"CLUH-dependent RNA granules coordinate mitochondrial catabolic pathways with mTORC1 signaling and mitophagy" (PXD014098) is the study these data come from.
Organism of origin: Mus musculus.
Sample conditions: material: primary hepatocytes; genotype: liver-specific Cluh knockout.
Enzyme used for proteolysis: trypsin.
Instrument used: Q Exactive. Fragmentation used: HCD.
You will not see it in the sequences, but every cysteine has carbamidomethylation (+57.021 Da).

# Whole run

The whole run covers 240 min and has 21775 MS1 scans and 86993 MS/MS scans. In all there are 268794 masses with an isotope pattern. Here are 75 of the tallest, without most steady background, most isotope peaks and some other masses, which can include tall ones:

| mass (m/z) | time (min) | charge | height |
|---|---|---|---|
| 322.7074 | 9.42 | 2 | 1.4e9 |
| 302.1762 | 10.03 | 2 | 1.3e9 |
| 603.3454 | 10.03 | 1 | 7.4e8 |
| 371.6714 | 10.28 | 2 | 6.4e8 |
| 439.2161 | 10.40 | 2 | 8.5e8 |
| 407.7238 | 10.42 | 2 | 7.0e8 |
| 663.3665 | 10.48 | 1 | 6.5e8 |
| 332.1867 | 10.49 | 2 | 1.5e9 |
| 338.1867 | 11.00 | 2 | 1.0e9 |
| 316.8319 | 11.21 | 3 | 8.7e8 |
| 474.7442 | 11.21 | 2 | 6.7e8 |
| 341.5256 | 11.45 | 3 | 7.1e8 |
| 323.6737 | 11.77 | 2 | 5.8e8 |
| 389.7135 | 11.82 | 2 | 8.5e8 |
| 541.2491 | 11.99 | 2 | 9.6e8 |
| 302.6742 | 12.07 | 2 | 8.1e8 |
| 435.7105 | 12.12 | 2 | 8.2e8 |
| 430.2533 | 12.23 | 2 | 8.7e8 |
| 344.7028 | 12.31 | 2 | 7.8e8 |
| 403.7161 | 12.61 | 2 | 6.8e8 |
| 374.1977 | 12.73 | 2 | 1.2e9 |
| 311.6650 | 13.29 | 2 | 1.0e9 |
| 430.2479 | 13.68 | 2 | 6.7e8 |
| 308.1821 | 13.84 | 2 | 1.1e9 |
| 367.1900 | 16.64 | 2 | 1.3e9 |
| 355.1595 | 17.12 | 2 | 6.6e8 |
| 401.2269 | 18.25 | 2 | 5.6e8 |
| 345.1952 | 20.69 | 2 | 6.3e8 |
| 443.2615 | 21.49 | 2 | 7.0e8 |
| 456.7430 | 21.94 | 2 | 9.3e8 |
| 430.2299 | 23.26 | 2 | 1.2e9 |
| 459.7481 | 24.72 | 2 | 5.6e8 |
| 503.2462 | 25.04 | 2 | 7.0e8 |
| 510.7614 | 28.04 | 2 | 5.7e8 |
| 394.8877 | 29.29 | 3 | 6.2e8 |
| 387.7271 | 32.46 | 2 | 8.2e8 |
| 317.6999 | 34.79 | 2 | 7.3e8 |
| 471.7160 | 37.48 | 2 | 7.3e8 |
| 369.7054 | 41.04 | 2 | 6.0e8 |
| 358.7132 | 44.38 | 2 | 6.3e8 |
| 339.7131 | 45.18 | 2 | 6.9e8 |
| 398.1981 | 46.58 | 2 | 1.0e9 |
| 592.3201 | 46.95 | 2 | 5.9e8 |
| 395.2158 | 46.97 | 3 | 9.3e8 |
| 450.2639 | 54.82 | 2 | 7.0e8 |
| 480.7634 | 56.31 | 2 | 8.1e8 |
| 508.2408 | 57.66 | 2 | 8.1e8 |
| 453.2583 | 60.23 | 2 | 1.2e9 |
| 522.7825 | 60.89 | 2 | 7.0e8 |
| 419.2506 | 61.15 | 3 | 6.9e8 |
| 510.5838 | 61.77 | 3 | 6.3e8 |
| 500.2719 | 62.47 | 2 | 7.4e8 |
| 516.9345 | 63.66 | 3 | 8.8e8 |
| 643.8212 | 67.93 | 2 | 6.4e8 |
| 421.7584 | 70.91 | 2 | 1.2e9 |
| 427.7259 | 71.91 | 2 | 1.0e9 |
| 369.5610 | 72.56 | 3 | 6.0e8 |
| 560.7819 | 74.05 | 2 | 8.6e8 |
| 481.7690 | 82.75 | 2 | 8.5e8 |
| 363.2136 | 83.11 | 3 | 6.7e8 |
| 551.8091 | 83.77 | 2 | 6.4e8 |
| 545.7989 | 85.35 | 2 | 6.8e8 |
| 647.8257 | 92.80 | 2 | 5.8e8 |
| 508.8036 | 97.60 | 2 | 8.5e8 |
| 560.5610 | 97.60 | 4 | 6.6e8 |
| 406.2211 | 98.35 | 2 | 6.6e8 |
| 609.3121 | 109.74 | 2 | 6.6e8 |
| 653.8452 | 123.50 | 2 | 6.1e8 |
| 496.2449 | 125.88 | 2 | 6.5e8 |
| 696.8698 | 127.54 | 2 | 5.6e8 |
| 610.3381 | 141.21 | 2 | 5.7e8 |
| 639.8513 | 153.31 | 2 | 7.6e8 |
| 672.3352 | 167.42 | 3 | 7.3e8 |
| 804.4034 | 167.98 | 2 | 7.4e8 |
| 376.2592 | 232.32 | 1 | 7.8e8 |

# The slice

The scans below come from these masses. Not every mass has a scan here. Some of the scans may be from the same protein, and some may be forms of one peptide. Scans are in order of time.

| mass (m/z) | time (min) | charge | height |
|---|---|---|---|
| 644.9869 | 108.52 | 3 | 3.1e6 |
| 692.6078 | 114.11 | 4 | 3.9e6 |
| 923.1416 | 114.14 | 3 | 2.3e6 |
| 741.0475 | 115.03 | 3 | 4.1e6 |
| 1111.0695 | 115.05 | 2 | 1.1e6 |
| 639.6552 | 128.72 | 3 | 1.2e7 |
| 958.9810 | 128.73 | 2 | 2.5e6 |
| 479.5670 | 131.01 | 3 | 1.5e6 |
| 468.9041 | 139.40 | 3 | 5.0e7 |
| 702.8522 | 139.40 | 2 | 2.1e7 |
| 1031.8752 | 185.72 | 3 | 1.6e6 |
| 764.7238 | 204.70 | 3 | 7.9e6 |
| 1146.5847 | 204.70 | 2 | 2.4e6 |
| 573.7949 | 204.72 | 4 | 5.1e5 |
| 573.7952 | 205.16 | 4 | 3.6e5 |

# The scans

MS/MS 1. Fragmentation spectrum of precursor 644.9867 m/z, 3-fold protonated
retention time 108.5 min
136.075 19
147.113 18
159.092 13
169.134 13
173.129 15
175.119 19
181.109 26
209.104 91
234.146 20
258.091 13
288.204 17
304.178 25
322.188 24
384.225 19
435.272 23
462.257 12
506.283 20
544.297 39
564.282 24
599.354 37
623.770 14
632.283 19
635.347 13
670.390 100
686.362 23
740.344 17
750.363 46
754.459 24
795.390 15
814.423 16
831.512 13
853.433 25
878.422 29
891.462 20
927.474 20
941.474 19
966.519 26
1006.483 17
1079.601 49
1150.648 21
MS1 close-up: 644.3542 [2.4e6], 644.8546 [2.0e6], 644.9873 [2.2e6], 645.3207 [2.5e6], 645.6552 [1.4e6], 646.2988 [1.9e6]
Leading candidate: LSRLEAPCQQWM[+15.9949]ELR
Confidence: 0.99
Peaks accounted for: 670.390 [b6], 750.363 [y5], 599.354 [b5], 878.422 [y6], 564.282 [y4], 686.362 [y5-CH4SO], 927.474 [b8], 175.119 [y1], 632.283 [y9(2+)], 384.225 [b7(2+)], 288.204 [y2], 1006.483 [y7], 814.423 [y6-CH4SO], 173.129 [a2], 623.770 [y9-NH3(2+)], 159.092 [immonium W]
Apparently also in the isolation window: HALIIYDDLSK, charge 2, m/z 644.35; its peaks: 147.113 [y1], 209.104 [b2], 234.146 [y2], 322.188 [b3], 435.272 [b4], 462.257 [y4], 740.344 [y6], 853.433 [y7], 941.474 [b8], 966.519 [y8], 1079.601 [y9]

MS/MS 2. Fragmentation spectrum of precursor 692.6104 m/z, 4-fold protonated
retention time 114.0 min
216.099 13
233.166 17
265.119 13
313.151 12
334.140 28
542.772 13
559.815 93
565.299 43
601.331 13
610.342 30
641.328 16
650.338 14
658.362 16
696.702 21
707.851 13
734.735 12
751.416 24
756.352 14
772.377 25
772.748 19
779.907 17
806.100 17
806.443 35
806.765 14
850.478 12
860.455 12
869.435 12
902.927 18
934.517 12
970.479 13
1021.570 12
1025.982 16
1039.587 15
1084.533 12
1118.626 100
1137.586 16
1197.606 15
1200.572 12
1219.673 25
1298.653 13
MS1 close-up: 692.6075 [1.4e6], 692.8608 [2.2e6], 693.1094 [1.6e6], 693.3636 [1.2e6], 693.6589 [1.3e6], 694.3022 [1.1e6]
Leading candidate: TSYTNLDGRCPGLLTPSQIKPGTYK
Confidence: 0.90
Peaks accounted for: 1118.626 [y10], 559.815 [y10(2+)], 565.299 [y5], 610.342 [y11(2+)], 334.140 [b3-H2O], 1219.673 [y11], 696.702 [y19(3+)], 806.100 [y22(3+)], 658.362 [y18(3+)], 265.119 [internal YT], 601.331 [y11-H2O(2+)], 216.099 [internal TN], 860.455 [y23(3+)], 1021.570 [y9], 313.151 [internal PSQ]

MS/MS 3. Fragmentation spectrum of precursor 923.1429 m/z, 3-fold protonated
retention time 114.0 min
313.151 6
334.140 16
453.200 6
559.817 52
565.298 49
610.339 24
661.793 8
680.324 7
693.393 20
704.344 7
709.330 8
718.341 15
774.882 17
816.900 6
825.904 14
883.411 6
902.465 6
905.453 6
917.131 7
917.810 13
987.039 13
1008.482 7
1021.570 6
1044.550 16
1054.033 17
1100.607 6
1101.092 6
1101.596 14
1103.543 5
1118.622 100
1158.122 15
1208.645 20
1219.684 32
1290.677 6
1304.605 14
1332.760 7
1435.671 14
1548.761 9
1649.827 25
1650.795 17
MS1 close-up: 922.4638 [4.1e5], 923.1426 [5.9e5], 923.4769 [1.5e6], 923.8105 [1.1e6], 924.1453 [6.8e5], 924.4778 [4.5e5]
Same neutral mass as scan 2, in a different charge state and at about the same time. The peaks in common include that scan's y5, y9, y10, y10(2+), y11 and y11(2+).
Leading candidate: TSYTNLDGRCPGLLTPSQIKPGTYK
Confidence: 0.99
Peaks accounted for: 1118.622 [y10], 559.817 [y10(2+)], 565.298 [y5], 1219.684 [y11], 1649.827 [b15], 610.339 [y11(2+)], 693.393 [y6], 1208.645 [y22(2+)], 774.882 [b14(2+)], 1044.550 [y19(2+)], 334.140 [b3-H2O], 718.341 [b13(2+)], 1158.122 [y21(2+)], 1101.596 [y10-NH3], 1435.671 [b13], 987.039 [y18(2+)], 1548.761 [b14], 661.793 [b12(2+)], 709.330 [b13-H2O(2+)], 1008.482 [b9], 917.131 [parent-H2O(3+)], 1332.760 [y12], 680.324 [b6], 1101.092 [y20(2+)], 313.151 [internal PSQ], 1100.607 [y10-H2O], 816.900 [b15-NH3(2+)], 453.200 [b4], 1021.570 [y9]

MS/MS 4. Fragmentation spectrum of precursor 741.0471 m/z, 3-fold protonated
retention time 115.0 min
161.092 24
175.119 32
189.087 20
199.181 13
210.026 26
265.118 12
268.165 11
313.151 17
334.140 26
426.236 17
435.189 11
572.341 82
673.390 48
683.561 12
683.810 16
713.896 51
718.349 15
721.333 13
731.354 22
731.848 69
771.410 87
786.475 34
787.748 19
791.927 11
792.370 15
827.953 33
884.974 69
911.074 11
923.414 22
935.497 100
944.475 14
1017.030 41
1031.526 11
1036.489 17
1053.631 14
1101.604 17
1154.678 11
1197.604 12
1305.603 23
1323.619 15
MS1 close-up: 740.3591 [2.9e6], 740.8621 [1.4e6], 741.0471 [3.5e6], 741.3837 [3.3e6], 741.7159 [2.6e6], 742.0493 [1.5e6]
Compared with scan 3, the neutral mass is about 546.29 Da lighter. Moved by the same mass, divided by the ion's charge: that scan's y10 to 572.341 (y5 here), y11 to 673.390 (y6 here), y12 to 786.475 (y7 here), y18(2+) to 713.896 (y13(2+) here), y19(2+) to 771.410 (y14(2+) here).
Leading candidate: TSYTNLDGRCPGLLTPSQIK
Confidence: 0.99
Peaks accounted for: 935.497 [y17(2+)], 771.410 [y14(2+)], 572.341 [y5], 884.974 [y16(2+)], 713.896 [y13(2+)], 673.390 [y6], 1017.030 [y18(2+)], 786.475 [y7], 827.953 [y15(2+)], 334.140 [b3-H2O], 161.092 [a2], 189.087 [b2], 313.151 [internal PSQ], 426.236 [internal PSQI], 1053.631 [y10], 265.118 [internal YT], 268.165 [internal PGL], 435.189 [b4-H2O]

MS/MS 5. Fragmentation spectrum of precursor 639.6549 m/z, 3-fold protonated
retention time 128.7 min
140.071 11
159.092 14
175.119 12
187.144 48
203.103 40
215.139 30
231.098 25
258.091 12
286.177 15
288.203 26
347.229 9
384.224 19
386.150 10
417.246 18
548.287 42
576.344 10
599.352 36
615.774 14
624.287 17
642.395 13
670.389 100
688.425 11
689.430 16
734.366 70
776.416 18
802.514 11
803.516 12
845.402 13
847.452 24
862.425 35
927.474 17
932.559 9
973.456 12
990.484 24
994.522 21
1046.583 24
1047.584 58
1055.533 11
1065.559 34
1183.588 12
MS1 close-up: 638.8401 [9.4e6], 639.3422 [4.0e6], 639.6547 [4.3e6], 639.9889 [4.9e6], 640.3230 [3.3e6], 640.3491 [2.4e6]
Against scan 1, this peptide measures about 16.00 Da lighter. Shared peaks include scan 1's b5, b6, b7(2+), b8, y1 and y2. Moved by the same mass, divided by the ion's charge: scan 1's y4 to 548.287, y5 to 734.366, y6 to 862.425, y7 to 990.484, y9(2+) to 624.287.
Leading candidate: LSRLEAPCQQWMELR
Confidence: 0.99
Peaks accounted for: 670.389 [b6], 734.366 [y5], 548.287 [y4], 599.352 [b5], 862.425 [y6], 288.203 [y2], 990.484 [y7], 384.224 [b7(2+)], 417.246 [y3], 927.474 [b8], 624.287 [y9(2+)], 615.774 [y9-NH3(2+)], 159.092 [immonium W], 642.395 [a6], 845.402 [y6-NH3], 258.091 [internal PC], 973.456 [y7-NH3], 175.119 [y1], 1183.588 [b10], 1055.533 [b9], 386.150 [internal PCQ]

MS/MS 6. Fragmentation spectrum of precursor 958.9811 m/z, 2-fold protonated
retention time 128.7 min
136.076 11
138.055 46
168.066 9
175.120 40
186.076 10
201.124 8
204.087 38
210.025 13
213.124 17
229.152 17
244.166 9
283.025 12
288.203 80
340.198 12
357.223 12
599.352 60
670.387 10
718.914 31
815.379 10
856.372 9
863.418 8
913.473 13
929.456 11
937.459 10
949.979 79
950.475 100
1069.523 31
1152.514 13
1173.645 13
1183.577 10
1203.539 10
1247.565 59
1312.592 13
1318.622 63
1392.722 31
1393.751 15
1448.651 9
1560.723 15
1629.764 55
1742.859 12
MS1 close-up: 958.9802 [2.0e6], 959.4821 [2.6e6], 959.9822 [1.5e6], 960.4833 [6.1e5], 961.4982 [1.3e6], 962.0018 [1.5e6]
The same neutral mass as scan 5, in a different charge state and at about the same time. The peaks in common include that scan's b5, b6, b10, y1 and y2.
Leading candidate: LSRLEAPCQQWMELR
Confidence: 0.99
Peaks accounted for: 950.475 [parent-NH3(2+)], 288.203 [y2], 949.979 [parent-H2O(2+)], 1318.622 [y10], 599.352 [b5], 1247.565 [y9], 1629.764 [b13], 175.120 [y1], 1560.723 [y12], 1742.859 [b14], 357.223 [b3], 340.198 [b3-NH3], 670.387 [b6], 1183.577 [b10], 815.379 [b13(2+)], 863.418 [b14-NH3(2+)], 201.124 [b2]

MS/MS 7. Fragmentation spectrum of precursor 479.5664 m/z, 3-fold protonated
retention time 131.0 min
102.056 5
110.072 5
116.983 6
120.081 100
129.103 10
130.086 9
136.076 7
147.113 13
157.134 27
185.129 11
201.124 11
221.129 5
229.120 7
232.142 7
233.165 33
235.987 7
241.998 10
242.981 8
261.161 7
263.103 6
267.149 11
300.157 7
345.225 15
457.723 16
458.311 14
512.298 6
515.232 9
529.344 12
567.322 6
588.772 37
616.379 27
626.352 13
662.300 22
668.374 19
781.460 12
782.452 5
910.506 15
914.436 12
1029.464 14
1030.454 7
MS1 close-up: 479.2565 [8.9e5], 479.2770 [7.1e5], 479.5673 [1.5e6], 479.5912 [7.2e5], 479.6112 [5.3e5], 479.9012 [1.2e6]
Leading candidate: LFFDTERYW[+31.9898]K
Confidence: 0.85
Peaks accounted for: 120.081 [immonium F], 588.772 [y8(2+)], 233.165 [a2], 662.300 [y9(2+)], 457.723 [y6(2+)], 1029.464 [y7], 147.113 [y1], 914.436 [y6], 129.103 [y1-H2O], 130.086 [y1-NH3], 515.232 [y7(2+)], 136.076 [immonium Y], 261.161 [b2], 263.103 [internal FD], 102.056 [immonium E]

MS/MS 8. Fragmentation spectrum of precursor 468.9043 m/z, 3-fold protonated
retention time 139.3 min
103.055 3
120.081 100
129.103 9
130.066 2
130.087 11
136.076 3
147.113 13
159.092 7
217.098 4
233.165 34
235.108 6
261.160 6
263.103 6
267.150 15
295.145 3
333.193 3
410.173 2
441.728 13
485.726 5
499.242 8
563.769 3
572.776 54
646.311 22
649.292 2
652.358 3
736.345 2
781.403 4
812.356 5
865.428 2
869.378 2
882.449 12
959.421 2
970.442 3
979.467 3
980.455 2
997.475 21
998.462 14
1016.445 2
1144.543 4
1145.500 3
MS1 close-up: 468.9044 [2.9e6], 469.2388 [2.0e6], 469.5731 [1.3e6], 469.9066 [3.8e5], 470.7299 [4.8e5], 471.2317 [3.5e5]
Compared with scan 7, this peptide measures about 31.99 Da lighter. The peaks in common include that scan's b2 and y1. Shifted by that mass, divided by the ion's charge: that scan's y6 to 882.449, y6(2+) to 441.728, y7 to 997.475, y7(2+) to 499.242, y8(2+) to 572.776.
Leading candidate: LFFDTERYWK
Confidence: 0.99
Peaks accounted for: 120.081 [immonium F], 572.776 [y8(2+)], 233.165 [a2], 646.311 [y9(2+)], 997.475 [y7], 267.150 [internal FF-CO], 441.728 [y6(2+)], 147.113 [y1], 882.449 [y6], 130.087 [y1-NH3], 129.103 [y1-H2O], 499.242 [y7(2+)], 159.092 [immonium W], 235.108 [internal FD-CO], 263.103 [internal FD], 261.160 [b2], 781.403 [y5], 1144.543 [y8], 652.358 [y4], 333.193 [y2], 563.769 [y8-H2O(2+)], 979.467 [y7-H2O], 295.145 [internal FF], 136.076 [immonium Y], 980.455 [y7-NH3], 865.428 [y6-NH3], 410.173 [internal FFD]

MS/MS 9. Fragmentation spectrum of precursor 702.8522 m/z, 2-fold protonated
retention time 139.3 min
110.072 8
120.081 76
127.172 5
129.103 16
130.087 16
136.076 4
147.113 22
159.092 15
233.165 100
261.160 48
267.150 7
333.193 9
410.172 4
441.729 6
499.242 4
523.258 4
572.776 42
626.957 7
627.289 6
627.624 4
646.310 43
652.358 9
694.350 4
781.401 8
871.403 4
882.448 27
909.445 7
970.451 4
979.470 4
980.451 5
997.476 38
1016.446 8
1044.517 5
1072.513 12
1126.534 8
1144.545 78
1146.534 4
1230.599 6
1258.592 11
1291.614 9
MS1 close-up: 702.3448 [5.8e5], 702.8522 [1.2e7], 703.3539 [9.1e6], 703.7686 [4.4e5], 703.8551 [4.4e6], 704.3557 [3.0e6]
The same neutral mass as scan 8, in a different charge state and at about the same time. The peaks in common include that scan's y5, y6, y6(2+), y7, y7(2+), y8, y8(2+) and y9(2+).
Leading candidate: LFFDTERYWK
Confidence: 0.99
Peaks accounted for: 233.165 [a2], 1144.545 [y8], 120.081 [immonium F], 261.160 [b2], 646.310 [y9(2+)], 572.776 [y8(2+)], 997.476 [y7], 882.448 [y6], 147.113 [y1], 129.103 [y1-H2O], 130.087 [y1-NH3], 159.092 [immonium W], 1072.513 [b8], 1258.592 [b9], 652.358 [y4], 333.193 [y2], 1291.614 [y9], 1126.534 [y8-H2O], 781.401 [y5], 909.445 [b7], 441.729 [y6(2+)], 1230.599 [a9], 980.451 [y7-NH3], 1044.517 [a8], 136.076 [immonium Y], 410.172 [internal FFD], 499.242 [y7(2+)], 979.470 [y7-H2O], 523.258 [b4]

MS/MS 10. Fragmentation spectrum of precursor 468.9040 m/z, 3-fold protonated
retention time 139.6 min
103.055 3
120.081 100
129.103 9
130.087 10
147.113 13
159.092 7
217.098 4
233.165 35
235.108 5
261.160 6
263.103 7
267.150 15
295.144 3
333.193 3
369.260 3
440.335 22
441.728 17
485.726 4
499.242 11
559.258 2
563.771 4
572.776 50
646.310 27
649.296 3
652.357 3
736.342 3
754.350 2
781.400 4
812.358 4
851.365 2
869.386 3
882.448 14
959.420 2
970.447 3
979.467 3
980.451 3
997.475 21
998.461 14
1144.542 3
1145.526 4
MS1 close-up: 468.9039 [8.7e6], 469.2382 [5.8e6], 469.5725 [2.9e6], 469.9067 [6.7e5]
The same neutral mass as scan 9, in a different charge state and at about the same time. Recurring here: that scan's y5, y6, y6(2+), y7, y7(2+), y8, y8(2+) and y9(2+).
Leading candidate: LFFDTERYWK
Confidence: 0.99
Peaks accounted for: 120.081 [immonium F], 572.776 [y8(2+)], 233.165 [a2], 646.310 [y9(2+)], 997.475 [y7], 441.728 [y6(2+)], 267.150 [internal FF-CO], 882.448 [y6], 147.113 [y1], 499.242 [y7(2+)], 130.087 [y1-NH3], 129.103 [y1-H2O], 159.092 [immonium W], 263.103 [internal FD], 261.160 [b2], 235.108 [internal FD-CO], 781.400 [y5], 563.771 [y8-H2O(2+)], 333.193 [y2], 979.467 [y7-H2O], 652.357 [y4], 295.144 [internal FF], 1144.542 [y8], 980.451 [y7-NH3]

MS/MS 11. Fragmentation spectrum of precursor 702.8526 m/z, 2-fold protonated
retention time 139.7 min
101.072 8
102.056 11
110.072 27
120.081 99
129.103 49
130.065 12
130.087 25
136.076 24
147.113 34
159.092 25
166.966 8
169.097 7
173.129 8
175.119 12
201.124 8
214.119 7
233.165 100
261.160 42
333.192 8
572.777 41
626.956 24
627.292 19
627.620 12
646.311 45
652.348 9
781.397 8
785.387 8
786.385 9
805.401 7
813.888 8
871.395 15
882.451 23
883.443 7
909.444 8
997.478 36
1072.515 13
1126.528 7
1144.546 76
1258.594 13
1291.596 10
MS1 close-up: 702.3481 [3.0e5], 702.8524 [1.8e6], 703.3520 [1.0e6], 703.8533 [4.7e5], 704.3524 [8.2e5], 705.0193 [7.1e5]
The same neutral mass as scan 8, at another charge and at about the same time. Recurring here: that scan's y1, y2, y5, y6, y7, y8, y8(2+) and y9(2+).
Leading candidate: LFFDTERYWK
Confidence: 0.99
Peaks accounted for: 233.165 [a2], 120.081 [immonium F], 1144.546 [y8], 129.103 [y1-H2O], 646.311 [y9(2+)], 261.160 [b2], 572.777 [y8(2+)], 997.478 [y7], 147.113 [y1], 130.087 [y1-NH3], 159.092 [immonium W], 136.076 [immonium Y], 882.451 [y6], 1072.515 [b8], 1258.594 [b9], 102.056 [immonium E], 909.444 [b7], 333.192 [y2], 781.397 [y5], 1126.528 [y8-H2O]

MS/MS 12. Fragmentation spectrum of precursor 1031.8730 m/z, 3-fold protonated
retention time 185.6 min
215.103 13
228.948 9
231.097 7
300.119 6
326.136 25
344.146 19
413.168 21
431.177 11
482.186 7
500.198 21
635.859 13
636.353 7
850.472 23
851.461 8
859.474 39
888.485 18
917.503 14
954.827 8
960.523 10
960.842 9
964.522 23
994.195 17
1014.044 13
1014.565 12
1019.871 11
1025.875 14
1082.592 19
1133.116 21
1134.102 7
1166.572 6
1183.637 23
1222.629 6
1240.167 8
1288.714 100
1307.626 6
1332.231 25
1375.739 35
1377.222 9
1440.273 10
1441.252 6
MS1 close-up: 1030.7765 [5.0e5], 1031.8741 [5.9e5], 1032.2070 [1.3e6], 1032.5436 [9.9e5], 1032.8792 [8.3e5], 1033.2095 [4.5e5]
Leading candidate: [+42.0106]-ATESSPLTTHVLDTASGLPAQGLCLRLSR
Confidence: 0.90
Peaks accounted for: 1288.714 [y24(2+)], 1375.739 [y26(2+)], 326.136 [b3-H2O], 1332.231 [y25(2+)], 1183.637 [y22(2+)], 850.472 [y16(2+)], 964.522 [y18(2+)], 1133.116 [y21(2+)], 500.198 [b5-H2O], 413.168 [b4-H2O], 1082.592 [y20(2+)], 344.146 [b3], 994.195 [y28(3+)], 1025.875 [parent-H2O(3+)], 635.859 [y11(2+)], 215.103 [b2], 431.177 [b4], 1440.273 [y27(2+)], 1240.167 [y23(2+)], 231.097 [internal TE], 1166.572 [b11]

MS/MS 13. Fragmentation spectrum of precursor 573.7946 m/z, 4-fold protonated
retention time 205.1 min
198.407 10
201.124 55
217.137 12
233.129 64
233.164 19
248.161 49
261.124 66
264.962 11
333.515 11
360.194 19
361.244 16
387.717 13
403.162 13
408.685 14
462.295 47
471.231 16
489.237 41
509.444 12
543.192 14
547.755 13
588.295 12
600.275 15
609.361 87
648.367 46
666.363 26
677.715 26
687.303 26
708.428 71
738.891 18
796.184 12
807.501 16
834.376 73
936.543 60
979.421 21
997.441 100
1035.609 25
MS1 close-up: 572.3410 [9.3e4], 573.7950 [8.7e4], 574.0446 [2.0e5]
Leading candidate: ERGQESFYPYVEVVFTITK
Confidence: 0.99
Peaks accounted for: 997.441 [b8], 609.361 [y5], 834.376 [b7], 708.428 [y6], 261.124 [internal YP], 233.129 [internal YP-CO], 936.543 [y8], 248.161 [y2], 462.295 [y4], 648.367 [y11(2+)], 489.237 [internal PYVE], 687.303 [b6], 1035.609 [y9], 979.421 [b8-H2O], 360.194 [internal PYV], 361.244 [y3], 807.501 [y7], 471.231 [b4], 600.275 [b5], 408.685 [b7-H2O(2+)], 547.755 [b9(2+)]

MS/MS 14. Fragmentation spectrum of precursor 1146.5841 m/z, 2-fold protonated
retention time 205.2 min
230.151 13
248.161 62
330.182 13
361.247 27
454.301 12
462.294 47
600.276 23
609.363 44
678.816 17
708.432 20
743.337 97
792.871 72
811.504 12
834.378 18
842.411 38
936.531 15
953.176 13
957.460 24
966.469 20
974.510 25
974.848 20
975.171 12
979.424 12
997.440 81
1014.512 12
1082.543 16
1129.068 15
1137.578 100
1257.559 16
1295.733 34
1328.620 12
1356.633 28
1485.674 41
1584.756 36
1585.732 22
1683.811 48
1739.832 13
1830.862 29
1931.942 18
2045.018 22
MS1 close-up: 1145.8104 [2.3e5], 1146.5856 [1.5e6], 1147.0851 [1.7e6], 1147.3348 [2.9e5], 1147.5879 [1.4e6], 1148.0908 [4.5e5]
The same neutral mass as scan 13, in a different charge state and at about the same time. Recurring here: that scan's b7, b8, y2, y3, y4, y5, y6 and y8.
Leading candidate: ERGQESFYPYVEVVFTITK
Confidence: 0.98
Peaks accounted for: 1137.578 [parent-H2O(2+)], 743.337 [b12(2+)], 997.440 [b8], 792.871 [b13(2+)], 248.161 [y2], 1683.811 [b14], 462.294 [y4], 609.363 [y5], 1485.674 [b12], 842.411 [b14(2+)], 1584.756 [b13], 1295.733 [y11], 1830.862 [b15], 1356.633 [b11], 361.247 [y3], 957.460 [b16-H2O(2+)], 600.276 [b5], 2045.018 [b17], 966.469 [b16(2+)], 708.432 [y6], 834.378 [b7], 1931.942 [b16], 678.816 [b11(2+)], 1257.559 [b10], 936.531 [y8], 230.151 [y2-H2O], 979.424 [b8-H2O]

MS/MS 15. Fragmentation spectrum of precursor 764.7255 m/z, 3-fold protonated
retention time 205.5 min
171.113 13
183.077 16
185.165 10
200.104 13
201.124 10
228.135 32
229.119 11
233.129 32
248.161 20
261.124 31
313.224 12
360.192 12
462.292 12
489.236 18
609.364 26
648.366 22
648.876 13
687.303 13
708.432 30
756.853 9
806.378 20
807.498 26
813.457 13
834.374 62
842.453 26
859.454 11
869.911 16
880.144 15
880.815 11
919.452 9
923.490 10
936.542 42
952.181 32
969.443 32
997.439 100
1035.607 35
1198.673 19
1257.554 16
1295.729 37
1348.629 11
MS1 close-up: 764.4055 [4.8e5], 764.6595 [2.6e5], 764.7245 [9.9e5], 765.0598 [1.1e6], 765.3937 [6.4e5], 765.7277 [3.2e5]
Same neutral mass as scan 14, in a different charge state and at about the same time. Shared peaks include that scan's b8, b10, y2, y4, y5, y6, y8 and y11.
Leading candidate: ERGQESFYPYVEVVFTITK
Confidence: 0.99
Peaks accounted for: 997.439 [b8], 834.374 [b7], 936.542 [y8], 1295.729 [y11], 1035.607 [y9], 233.129 [internal YP-CO], 969.443 [a8], 261.124 [internal YP], 708.432 [y6], 807.498 [y7], 609.364 [y5], 648.366 [y11(2+)], 806.378 [a7], 248.161 [y2], 1198.673 [y10], 489.236 [internal PYVE], 1257.554 [b10], 687.303 [b6], 360.192 [internal PYV], 462.292 [y4], 229.119 [internal VE], 201.124 [internal VE-CO]

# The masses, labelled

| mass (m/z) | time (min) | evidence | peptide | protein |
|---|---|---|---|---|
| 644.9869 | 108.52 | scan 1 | LSRLEAPCQQWM[+15.9949]ELR | Urah |
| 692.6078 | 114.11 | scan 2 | TSYTNLDGRCPGLLTPSQIKPGTYK | Urah |
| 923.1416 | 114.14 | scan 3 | TSYTNLDGRCPGLLTPSQIKPGTYK | Urah |
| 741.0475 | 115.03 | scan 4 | TSYTNLDGRCPGLLTPSQIK | Urah |
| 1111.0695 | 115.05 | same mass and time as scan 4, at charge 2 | TSYTNLDGRCPGLLTPSQIK | Urah |
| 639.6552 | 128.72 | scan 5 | LSRLEAPCQQWMELR | Urah |
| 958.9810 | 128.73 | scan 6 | LSRLEAPCQQWMELR | Urah |
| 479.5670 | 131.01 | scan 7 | LFFDTERYW[+31.9898]K | Urah |
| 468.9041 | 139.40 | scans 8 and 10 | LFFDTERYWK | Urah |
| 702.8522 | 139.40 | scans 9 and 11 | LFFDTERYWK | Urah |
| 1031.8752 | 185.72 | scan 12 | [+42.0106]-ATESSPLTTHVLDTASGLPAQGLCLRLSR | Urah |
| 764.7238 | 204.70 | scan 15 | ERGQESFYPYVEVVFTITK | Urah |
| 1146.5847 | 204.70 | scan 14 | ERGQESFYPYVEVVFTITK | Urah |
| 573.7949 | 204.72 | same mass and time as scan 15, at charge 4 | ERGQESFYPYVEVVFTITK | Urah |
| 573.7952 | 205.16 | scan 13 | ERGQESFYPYVEVVFTITK | Urah |

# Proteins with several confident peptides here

- Scans 1, 2, 3, 4, 5, 6, 7, 8, 9, 10, 11, 12, 13, 14 and 15: 6 peptides of 5-hydroxyisourate hydrolase (Urah, Q9CRB3). These scans cover residues 2-96 of its 118 residues.